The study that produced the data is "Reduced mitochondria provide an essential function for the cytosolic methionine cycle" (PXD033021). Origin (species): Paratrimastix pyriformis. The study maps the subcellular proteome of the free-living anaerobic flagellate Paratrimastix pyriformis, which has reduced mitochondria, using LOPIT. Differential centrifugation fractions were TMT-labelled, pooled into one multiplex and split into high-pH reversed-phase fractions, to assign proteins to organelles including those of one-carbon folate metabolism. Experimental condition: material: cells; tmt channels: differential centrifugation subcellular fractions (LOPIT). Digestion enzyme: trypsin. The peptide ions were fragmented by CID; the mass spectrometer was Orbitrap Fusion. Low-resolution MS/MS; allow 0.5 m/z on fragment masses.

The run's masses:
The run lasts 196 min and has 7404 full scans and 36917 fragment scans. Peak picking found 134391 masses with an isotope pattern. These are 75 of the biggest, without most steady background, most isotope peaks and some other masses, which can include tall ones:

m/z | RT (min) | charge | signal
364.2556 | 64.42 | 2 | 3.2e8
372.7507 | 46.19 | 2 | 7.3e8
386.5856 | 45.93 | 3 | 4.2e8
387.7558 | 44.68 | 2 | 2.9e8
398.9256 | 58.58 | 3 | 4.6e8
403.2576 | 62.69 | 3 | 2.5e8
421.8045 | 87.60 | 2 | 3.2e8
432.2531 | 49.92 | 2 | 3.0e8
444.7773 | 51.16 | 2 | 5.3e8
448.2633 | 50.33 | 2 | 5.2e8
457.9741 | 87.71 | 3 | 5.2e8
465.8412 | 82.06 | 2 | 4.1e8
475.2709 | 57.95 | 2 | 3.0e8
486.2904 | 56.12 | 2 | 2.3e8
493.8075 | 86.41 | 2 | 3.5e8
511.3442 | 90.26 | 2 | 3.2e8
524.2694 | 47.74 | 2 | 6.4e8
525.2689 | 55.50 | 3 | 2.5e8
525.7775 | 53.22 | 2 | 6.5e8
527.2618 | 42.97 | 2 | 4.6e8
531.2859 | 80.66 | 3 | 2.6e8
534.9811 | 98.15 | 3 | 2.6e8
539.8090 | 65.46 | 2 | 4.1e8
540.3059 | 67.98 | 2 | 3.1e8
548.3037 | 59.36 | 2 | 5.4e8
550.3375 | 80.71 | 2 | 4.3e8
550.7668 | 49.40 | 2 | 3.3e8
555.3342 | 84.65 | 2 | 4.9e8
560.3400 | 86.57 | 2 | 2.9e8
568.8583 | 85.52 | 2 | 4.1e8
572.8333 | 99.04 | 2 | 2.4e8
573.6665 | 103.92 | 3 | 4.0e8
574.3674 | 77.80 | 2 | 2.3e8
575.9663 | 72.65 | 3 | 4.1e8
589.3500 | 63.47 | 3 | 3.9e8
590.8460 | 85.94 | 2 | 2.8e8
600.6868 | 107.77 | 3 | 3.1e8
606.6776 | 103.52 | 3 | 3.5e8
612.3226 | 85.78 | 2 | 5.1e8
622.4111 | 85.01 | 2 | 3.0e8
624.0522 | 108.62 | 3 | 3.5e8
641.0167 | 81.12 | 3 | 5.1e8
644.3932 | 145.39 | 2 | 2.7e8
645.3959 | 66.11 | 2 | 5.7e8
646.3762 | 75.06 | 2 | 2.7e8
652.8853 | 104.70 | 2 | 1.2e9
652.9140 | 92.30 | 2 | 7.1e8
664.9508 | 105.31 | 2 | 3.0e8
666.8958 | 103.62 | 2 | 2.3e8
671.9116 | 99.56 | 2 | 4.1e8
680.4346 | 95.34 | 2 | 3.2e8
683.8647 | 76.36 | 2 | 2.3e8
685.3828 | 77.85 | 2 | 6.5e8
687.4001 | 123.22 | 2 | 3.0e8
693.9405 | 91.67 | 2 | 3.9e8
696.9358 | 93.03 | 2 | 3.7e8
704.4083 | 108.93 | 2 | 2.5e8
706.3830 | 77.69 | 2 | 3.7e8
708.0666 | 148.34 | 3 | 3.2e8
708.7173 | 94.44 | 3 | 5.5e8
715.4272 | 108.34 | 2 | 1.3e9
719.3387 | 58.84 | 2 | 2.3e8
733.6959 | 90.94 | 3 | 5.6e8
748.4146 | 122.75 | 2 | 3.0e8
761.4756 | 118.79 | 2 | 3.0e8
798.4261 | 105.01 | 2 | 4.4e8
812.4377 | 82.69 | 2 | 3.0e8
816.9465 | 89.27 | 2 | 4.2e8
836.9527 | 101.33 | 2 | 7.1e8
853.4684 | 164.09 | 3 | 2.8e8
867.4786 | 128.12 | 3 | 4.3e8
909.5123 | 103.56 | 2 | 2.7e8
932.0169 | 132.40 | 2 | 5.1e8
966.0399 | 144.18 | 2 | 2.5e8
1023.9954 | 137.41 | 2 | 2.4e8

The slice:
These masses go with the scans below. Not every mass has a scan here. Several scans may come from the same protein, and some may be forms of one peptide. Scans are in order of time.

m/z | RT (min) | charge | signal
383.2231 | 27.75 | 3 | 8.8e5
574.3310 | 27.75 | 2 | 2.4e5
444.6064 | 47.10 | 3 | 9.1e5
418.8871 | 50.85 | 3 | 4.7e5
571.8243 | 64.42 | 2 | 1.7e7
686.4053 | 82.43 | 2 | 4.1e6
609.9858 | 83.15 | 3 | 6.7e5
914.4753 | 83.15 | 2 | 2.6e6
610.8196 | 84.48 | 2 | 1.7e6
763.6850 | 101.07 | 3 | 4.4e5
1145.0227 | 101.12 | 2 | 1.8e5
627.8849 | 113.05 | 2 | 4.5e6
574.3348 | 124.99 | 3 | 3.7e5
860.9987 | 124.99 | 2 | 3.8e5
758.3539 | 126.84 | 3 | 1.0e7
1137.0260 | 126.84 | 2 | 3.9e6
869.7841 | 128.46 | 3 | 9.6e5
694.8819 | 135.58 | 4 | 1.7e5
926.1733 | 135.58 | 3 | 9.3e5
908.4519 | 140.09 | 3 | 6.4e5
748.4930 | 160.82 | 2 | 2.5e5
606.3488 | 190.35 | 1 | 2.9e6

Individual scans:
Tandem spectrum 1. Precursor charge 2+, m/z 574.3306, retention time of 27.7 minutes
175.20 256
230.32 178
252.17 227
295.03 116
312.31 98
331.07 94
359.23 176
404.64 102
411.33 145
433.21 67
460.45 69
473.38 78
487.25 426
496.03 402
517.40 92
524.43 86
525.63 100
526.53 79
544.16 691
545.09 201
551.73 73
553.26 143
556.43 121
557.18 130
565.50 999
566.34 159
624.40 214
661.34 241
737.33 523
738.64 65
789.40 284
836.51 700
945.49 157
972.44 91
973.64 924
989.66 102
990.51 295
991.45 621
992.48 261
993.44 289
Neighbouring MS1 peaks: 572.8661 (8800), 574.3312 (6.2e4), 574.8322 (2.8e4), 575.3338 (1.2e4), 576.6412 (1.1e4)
Sequence: (tmt)-EQHLVHR
How sure: 99%
Protein: mitogen-activated protein kinase kinase (PAPYR_6804, A0ABQ8ULM3)
Marked peaks: 175.20 y1, 312.31 y2, 331.07 a1 or y5²⁺, 359.23 b1, 411.33 y3, 487.25 b2, 524.43 y4, 565.50 precursor-H2O²⁺, 624.40 b3, 661.34 y5, 737.33 b4, 789.40 y6, 836.51 b5, 973.64 b6

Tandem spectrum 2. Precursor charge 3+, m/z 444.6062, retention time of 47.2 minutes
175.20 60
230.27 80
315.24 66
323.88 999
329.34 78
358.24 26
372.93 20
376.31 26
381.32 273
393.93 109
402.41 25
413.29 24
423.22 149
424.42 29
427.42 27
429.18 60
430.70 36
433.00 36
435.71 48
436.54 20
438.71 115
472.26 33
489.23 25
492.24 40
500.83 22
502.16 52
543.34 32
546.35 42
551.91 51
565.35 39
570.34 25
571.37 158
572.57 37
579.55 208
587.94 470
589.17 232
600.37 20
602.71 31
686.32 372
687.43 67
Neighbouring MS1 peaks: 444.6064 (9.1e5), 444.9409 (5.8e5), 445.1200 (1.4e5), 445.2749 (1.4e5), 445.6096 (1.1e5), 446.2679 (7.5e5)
Sequence: unassigned

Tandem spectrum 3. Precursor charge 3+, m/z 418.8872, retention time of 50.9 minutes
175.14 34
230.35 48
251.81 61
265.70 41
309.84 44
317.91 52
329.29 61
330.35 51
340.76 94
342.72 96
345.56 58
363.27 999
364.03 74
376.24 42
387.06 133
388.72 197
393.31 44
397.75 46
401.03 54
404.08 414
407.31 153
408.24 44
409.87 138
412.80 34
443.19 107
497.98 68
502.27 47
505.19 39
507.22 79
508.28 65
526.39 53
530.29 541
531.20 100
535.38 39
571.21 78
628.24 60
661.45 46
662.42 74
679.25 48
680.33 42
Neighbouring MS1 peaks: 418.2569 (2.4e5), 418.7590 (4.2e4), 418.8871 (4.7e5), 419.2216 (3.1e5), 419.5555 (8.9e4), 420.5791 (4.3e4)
Sequence: unidentified

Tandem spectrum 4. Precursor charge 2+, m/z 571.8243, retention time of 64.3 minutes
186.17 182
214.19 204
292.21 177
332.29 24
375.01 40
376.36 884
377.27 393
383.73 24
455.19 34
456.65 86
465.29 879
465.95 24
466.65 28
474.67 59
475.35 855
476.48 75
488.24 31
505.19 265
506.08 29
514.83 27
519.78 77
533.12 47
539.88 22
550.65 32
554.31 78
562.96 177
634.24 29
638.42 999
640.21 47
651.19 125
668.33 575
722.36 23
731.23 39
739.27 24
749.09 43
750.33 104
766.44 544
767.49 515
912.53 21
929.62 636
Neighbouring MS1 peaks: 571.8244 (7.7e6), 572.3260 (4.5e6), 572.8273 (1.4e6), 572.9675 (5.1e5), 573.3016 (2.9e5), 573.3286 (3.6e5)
Sequence: NVYQYVK(tmt)
How sure: 99%
Protein: Ribosomal protein L34e (PAPYR_1275, A0ABQ8USI9)
Marked peaks: 186.17 a2, 214.19 b2, 376.36 y1, 383.73 y4²⁺, 465.29 y5²⁺, 475.35 y2, 476.48 y2 isotope, 488.24 b4-NH3, 505.19 b4, 506.08 b4 isotope, 514.83 y6²⁺, 562.96 precursor-H2O²⁺, 638.42 y3, 651.19 b5-NH3, 668.33 b5, 750.33 b6-NH3, 766.44 y4, 912.53 y5-NH3, 929.62 y5

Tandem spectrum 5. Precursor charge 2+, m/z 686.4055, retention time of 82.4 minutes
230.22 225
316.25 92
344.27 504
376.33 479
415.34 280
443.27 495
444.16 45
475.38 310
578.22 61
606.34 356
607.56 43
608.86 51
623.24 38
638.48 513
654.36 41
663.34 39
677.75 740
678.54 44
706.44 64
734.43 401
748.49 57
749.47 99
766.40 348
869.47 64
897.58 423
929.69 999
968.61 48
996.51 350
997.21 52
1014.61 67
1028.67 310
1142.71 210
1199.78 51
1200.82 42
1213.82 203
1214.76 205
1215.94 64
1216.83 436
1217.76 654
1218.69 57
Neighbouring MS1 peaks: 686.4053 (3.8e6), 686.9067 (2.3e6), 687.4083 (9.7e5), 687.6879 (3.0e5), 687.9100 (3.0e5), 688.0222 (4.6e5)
Relative to scan 4, the neutral mass is about 229.16 Da heavier. The peaks in common include scan 4's y1, y2, y3, y4 and y5. Moved by the same mass: scan 4's b2 to 443.27, b4 to 734.43, b5 to 897.58.
Sequence: (tmt)-NVYQYVK(tmt)
How sure: 99%
Protein: Ribosomal protein L34e (PAPYR_1275, A0ABQ8USI9)
Marked peaks: 316.25 a1, 344.27 b1, 376.33 y1, 415.34 a2, 443.27 b2, 444.16 b2 isotope, 475.38 y2, 606.34 b3, 638.48 y3, 677.75 precursor-H2O²⁺, 706.44 a4, 734.43 b4, 748.49 y4-H2O, 749.47 y4-NH3, 766.40 y4, 869.47 a5, 897.58 b5, 929.69 y5, 968.61 a6, 996.51 b6, 1028.67 y6

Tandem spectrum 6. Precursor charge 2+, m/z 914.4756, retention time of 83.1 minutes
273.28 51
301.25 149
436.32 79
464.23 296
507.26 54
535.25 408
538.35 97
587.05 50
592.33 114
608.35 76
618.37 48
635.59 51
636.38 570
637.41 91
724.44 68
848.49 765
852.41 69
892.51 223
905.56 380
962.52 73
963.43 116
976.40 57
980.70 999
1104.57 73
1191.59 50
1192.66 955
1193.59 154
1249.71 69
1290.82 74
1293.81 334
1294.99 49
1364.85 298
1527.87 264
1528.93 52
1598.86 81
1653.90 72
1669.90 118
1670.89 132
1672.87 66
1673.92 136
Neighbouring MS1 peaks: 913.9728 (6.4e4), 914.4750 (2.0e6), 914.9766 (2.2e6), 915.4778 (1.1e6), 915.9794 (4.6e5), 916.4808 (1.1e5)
Sequence: (tmt)-AYATPDQQSVSIYR
How sure: 99%
Protein: Uncharacterized protein (PAPYR_1050, A0ABQ8UTF4)
Marked peaks: 273.28 a1, 301.25 b1, 436.32 a2, 464.23 b2, 507.26 a3, 535.25 b3, 538.35 y4, 608.35 a4, 618.37 b4-H2O, 636.38 b4, 724.44 y6, 848.49 b6, 852.41 y7, 905.56 precursor-H2O²⁺, 962.52 y8-H2O, 963.43 y8-NH3, 976.40 b7, 980.70 y8, 1104.57 b8, 1191.59 b9, 1192.66 y10, 1193.59 y10 isotope, 1290.82 b10, 1293.81 y11, 1294.99 y11 isotope, 1364.85 y12, 1527.87 y13, 1528.93 y13 isotope, 1653.90 b13

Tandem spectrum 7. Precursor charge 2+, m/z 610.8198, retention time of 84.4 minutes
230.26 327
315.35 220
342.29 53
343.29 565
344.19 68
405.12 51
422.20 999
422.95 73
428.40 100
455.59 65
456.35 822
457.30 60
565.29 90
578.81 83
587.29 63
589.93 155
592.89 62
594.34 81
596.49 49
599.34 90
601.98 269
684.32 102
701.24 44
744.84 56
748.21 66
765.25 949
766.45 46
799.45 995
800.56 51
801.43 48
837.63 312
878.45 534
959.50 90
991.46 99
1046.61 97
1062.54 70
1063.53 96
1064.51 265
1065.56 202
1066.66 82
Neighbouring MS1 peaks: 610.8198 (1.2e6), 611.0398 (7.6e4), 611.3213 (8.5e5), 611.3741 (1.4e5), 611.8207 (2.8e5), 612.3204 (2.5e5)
Sequence: (tmt)-IIPMDC(cam)SR
How sure: 99%
Protein: mitogen-activated protein kinase kinase (PAPYR_6804, A0ABQ8ULM3)
Marked peaks: 315.35 a1, 343.29 b1, 405.12 y3-NH3, 422.20 y3, 428.40 a2, 456.35 b2, 457.30 b2 isotope, 601.98 precursor-H2O²⁺, 684.32 b4, 748.21 y6-NH3, 765.25 y6, 799.45 b5, 800.56 b5 isotope, 878.45 y7, 959.50 b6, 1046.61 b7

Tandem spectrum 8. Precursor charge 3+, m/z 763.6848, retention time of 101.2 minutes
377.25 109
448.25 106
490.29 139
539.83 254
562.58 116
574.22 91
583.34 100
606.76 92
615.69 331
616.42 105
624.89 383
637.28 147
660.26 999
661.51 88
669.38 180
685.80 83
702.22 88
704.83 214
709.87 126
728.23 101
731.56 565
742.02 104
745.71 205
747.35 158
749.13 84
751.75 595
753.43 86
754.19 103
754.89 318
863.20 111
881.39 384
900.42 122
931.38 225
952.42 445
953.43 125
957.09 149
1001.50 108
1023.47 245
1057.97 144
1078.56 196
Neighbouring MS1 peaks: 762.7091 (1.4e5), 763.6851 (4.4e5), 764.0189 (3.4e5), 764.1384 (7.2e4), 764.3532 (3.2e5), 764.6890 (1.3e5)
Sequence: (tmt)-AAIEDSDFSTAADEM(ox)LDSR
How sure: 99%
Protein: Glycoside hydrolase family 24 (PAPYR_7221, A0ABQ8UDF7)
Marked peaks: 377.25 y3, 490.29 y4, 583.34 b9²⁺, 606.76 y11²⁺, 624.89 b10-H2O²⁺, 637.28 y5, 660.26 b11-H2O²⁺, 669.38 b11²⁺, 704.83 b12²⁺, 753.43 b13-H2O²⁺, 881.39 y7, 900.42 b15²⁺, 931.38 b7, 952.42 y8, 953.43 y8 isotope, 957.09 b16²⁺, 1023.47 y9, 1057.97 b18²⁺, 1078.56 b8

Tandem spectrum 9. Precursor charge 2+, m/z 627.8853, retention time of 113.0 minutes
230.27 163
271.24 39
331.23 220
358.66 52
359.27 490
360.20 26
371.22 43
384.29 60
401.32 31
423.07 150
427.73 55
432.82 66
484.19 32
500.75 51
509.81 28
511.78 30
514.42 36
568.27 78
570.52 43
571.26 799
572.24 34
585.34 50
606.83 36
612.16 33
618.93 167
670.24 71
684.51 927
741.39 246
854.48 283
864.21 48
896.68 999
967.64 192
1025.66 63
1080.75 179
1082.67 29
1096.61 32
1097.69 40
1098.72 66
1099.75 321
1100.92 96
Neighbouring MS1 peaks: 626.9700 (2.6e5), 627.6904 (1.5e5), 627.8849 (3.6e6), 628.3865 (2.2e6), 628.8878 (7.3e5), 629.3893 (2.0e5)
Sequence: (tmt)-LLDLPEGLR
How sure: 50%
Protein: Uncharacterized protein (PAPYR_1141, A0ABQ8UTM5), if the peptide is right
Marked peaks: 271.24 y2-NH3, 571.26 y5, 572.24 y5 isotope, 618.93 precursor-H2O²⁺, 684.51 y6, 967.64 b7, 1080.75 b8

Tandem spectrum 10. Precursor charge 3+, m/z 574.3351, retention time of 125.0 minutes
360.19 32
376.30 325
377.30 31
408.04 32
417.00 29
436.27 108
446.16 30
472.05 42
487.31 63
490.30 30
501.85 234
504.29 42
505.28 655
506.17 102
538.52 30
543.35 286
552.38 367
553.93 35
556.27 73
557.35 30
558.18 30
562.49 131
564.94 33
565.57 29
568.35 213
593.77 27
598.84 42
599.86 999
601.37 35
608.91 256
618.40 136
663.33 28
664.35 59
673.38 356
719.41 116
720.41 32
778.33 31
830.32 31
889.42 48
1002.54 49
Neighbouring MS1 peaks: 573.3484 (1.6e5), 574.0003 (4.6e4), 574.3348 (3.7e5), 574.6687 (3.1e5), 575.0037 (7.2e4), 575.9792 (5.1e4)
Sequence: (tmt)-APDAASFLTLEK(tmt)
How sure: 99%
Protein: KxDL domain-containing protein (PAPYR_3964, A0ABQ8UQS7)
Marked peaks: 360.19 y4²⁺, 376.30 y1, 377.30 y1 isotope, 436.27 b7-H2O²⁺, 487.31 y2-H2O, 490.30 y6²⁺, 501.85 b8²⁺, 505.28 y2, 506.17 y2 isotope, 543.35 b9-H2O²⁺, 552.38 b9²⁺, 556.27 a4, 568.35 precursor-H2O³⁺, 599.86 b10-H2O²⁺, 601.37 y3-NH3, 608.91 b10²⁺, 618.40 y3, 664.35 b11-H2O²⁺, 673.38 b11²⁺, 719.41 y4, 720.41 y4 isotope, 889.42 b7, 1002.54 b8

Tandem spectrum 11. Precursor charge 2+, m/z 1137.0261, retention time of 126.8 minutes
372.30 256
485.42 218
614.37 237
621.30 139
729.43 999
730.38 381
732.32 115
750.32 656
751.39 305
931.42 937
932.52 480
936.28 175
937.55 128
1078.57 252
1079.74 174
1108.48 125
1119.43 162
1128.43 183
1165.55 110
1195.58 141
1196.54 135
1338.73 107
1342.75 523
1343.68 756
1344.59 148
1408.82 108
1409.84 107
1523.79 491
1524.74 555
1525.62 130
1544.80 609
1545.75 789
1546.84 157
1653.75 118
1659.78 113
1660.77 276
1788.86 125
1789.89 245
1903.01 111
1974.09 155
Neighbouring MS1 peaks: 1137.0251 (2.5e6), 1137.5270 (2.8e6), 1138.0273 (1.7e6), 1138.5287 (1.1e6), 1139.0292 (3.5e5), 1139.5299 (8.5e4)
Compared with scan 8, this peptide measures about 15.99 Da lighter. Recurring here: scan 8's b7 and b8. Shifted by that mass: scan 8's y5 to 621.30, y8 to 936.28.
Sequence: (tmt)-AAIEDSDFSTAADEMLDSR
How sure: 99%
Protein: Glycoside hydrolase family 24 (PAPYR_7221, A0ABQ8UDF7)
Marked peaks: 372.30 b2, 485.42 b3, 614.37 b4, 621.30 y5, 729.43 b5, 730.38 b5 isotope, 732.32 y6-H2O, 750.32 y6, 751.39 y6 isotope, 931.42 b7, 932.52 b7 isotope, 936.28 y8, 1078.57 b8, 1079.74 b8 isotope, 1108.48 y10, 1165.55 b9, 1195.58 y11, 1196.54 y11 isotope, 1342.75 y12, 1408.82 b12, 1409.84 b12 isotope, 1523.79 b13, 1524.74 b13 isotope, 1544.80 y14, 1659.78 y15, 1788.86 y16

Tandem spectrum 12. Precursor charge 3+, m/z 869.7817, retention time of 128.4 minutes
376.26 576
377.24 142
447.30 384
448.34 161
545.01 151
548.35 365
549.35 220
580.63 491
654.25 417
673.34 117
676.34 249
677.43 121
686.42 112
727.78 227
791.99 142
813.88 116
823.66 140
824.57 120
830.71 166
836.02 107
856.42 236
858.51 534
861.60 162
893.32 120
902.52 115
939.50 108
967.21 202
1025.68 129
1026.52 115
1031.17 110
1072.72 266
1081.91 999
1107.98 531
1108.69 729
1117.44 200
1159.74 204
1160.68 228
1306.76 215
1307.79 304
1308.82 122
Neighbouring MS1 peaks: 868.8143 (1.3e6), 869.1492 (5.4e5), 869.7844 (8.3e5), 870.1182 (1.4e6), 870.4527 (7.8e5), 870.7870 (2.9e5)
Sequence: (tmt)-TITQTQADAFFESDFQTAK(tmt)
How sure: 99%
Protein: Glycoside hydrolase family 24 (PAPYR_7221, A0ABQ8UDF7)
Marked peaks: 376.26 y1, 377.24 y1 isotope, 447.30 y2, 448.34 y2 isotope, 548.35 y3, 580.63 b9²⁺, 654.25 b10²⁺, 673.34 b4, 676.34 y4, 677.43 y4 isotope, 727.78 b11²⁺, 791.99 b12²⁺, 823.66 y5, 893.32 b14²⁺, 902.52 b6, 1025.68 y7, 1159.74 b9, 1306.76 b10

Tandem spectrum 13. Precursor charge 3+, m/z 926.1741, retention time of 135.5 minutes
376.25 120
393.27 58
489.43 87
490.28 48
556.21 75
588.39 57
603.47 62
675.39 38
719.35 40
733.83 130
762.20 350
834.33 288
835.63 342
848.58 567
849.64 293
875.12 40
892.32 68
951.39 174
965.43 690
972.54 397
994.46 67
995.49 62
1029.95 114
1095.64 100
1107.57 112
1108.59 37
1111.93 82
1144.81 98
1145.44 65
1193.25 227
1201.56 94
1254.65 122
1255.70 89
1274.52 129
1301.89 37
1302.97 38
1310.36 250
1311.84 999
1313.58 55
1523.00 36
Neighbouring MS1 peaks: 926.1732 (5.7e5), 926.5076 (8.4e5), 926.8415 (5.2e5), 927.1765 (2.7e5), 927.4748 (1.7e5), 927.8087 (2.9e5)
Sequence: (tmt)-YYYDC(cam)IFGPYK(tmt)PYVIK(tmt)
How sure: 99%
Protein: Flavo-diiron protein FprA1 (PAPYR_9608, A0ABQ8UF57)
Marked peaks: 376.25 y1, 393.27 b1, 489.43 y2, 556.21 b2, 588.39 y3, 603.47 y6²⁺, 719.35 b3, 733.83 y8²⁺, 762.20 y9²⁺, 834.33 b4, 835.63 y10²⁺, 848.58 y5, 849.64 y5 isotope, 892.32 y11²⁺, 965.43 b11²⁺, 972.54 y12²⁺, 994.46 b5, 1029.95 y13²⁺, 1107.57 b6, 1108.59 b6 isotope, 1144.81 b14²⁺, 1201.56 b15²⁺, 1254.65 b7, 1255.70 b7 isotope, 1311.84 b8, 1523.00 y9

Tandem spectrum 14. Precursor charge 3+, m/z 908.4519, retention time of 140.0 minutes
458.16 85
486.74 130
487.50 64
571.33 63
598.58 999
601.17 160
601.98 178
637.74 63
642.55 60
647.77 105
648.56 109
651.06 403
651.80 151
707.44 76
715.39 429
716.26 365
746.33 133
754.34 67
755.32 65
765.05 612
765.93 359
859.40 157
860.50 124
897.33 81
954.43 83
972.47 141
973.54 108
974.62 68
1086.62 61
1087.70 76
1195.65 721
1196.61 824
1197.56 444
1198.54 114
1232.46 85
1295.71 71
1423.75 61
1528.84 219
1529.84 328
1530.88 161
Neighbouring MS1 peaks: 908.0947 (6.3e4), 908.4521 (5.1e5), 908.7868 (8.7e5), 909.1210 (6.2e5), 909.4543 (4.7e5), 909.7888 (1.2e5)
Sequence: (tmt)-QEMQLLNDVEVPGSSIDDYVSR
How sure: 90%
Protein: Kinesin motor domain-containing protein (PAPYR_3106, A0ABQ8UPU2)
Marked peaks: 486.74 b6²⁺, 598.58 y11²⁺, 601.17 b3-NH3 or b8²⁺, 647.77 y12²⁺, 651.06 b9²⁺, 715.39 b10²⁺, 746.33 b4, 754.34 y6, 765.05 b11²⁺, 859.40 b5, 954.43 y8, 972.47 b6, 973.54 b6 isotope, 1086.62 b7, 1195.65 y11, 1423.75 y13, 1528.84 b11

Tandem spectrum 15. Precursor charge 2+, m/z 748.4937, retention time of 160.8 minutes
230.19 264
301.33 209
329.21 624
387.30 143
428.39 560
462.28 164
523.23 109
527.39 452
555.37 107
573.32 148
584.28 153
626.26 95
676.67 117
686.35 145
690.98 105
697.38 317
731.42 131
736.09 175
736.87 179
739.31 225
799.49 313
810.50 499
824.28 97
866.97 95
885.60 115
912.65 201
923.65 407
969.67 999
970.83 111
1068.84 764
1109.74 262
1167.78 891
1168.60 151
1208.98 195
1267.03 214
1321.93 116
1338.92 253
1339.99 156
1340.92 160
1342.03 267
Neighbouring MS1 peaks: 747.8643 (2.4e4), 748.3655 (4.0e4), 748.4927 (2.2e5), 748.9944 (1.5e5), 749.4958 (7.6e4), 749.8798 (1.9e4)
Sequence: not identified

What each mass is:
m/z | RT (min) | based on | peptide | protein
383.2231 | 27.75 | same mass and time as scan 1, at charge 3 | (tmt)-EQHLVHR | mitogen-activated protein kinase kinase (A0ABQ8ULM3)
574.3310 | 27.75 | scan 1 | (tmt)-EQHLVHR | mitogen-activated protein kinase kinase (A0ABQ8ULM3)
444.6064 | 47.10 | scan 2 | unlabelled | -
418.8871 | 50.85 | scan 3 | unlabelled | -
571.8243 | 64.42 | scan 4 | NVYQYVK(tmt) | Ribosomal protein L34e (A0ABQ8USI9)
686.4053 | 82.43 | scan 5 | (tmt)-NVYQYVK(tmt) | Ribosomal protein L34e (A0ABQ8USI9)
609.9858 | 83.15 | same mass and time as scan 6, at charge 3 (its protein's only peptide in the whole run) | (tmt)-AYATPDQQSVSIYR | Uncharacterized protein (A0ABQ8UTF4) (rests on one peptide)
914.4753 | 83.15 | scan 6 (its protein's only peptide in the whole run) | (tmt)-AYATPDQQSVSIYR | Uncharacterized protein (A0ABQ8UTF4) (rests on one peptide)
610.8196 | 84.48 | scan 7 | (tmt)-IIPMDC(cam)SR | mitogen-activated protein kinase kinase (A0ABQ8ULM3)
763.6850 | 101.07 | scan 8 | (tmt)-AAIEDSDFSTAADEM(ox)LDSR | Glycoside hydrolase family 24 (A0ABQ8UDF7)
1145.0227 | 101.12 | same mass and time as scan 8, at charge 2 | (tmt)-AAIEDSDFSTAADEM(ox)LDSR | Glycoside hydrolase family 24 (A0ABQ8UDF7)
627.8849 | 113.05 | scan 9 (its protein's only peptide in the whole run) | (tmt)-LLDLPEGLR (uncertain) | Uncharacterized protein (A0ABQ8UTM5), if the peptide is right (rests on one peptide)
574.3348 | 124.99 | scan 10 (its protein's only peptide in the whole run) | (tmt)-APDAASFLTLEK(tmt) | KxDL domain-containing protein (A0ABQ8UQS7) (rests on one peptide)
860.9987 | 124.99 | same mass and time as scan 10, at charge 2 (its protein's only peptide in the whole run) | (tmt)-APDAASFLTLEK(tmt) | KxDL domain-containing protein (A0ABQ8UQS7) (rests on one peptide)
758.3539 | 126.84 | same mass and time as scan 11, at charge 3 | (tmt)-AAIEDSDFSTAADEMLDSR | Glycoside hydrolase family 24 (A0ABQ8UDF7)
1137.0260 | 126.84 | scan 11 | (tmt)-AAIEDSDFSTAADEMLDSR | Glycoside hydrolase family 24 (A0ABQ8UDF7)
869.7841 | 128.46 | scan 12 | (tmt)-TITQTQADAFFESDFQTAK(tmt) | Glycoside hydrolase family 24 (A0ABQ8UDF7)
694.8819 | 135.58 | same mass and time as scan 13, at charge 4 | (tmt)-YYYDC(cam)IFGPYK(tmt)PYVIK(tmt) | Flavo-diiron protein FprA1 (A0ABQ8UF57)
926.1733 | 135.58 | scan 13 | (tmt)-YYYDC(cam)IFGPYK(tmt)PYVIK(tmt) | Flavo-diiron protein FprA1 (A0ABQ8UF57)
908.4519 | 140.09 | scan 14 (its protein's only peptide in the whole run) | (tmt)-QEMQLLNDVEVPGSSIDDYVSR | Kinesin motor domain-containing protein (A0ABQ8UPU2) (rests on one peptide)
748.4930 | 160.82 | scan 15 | unlabelled | -
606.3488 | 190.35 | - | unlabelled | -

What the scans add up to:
- Scans 1 and 7: 2 peptides of mitogen-activated protein kinase kinase (PAPYR_6804, A0ABQ8ULM3). These scans cover residues 979-986 and 1063-1069 of its 1323 residues.
- Scans 8, 11 and 12: 2 peptides of Glycoside hydrolase family 24 (PAPYR_7221, A0ABQ8UDF7). These scans cover residues 92-110 and 151-169 of its 191 residues.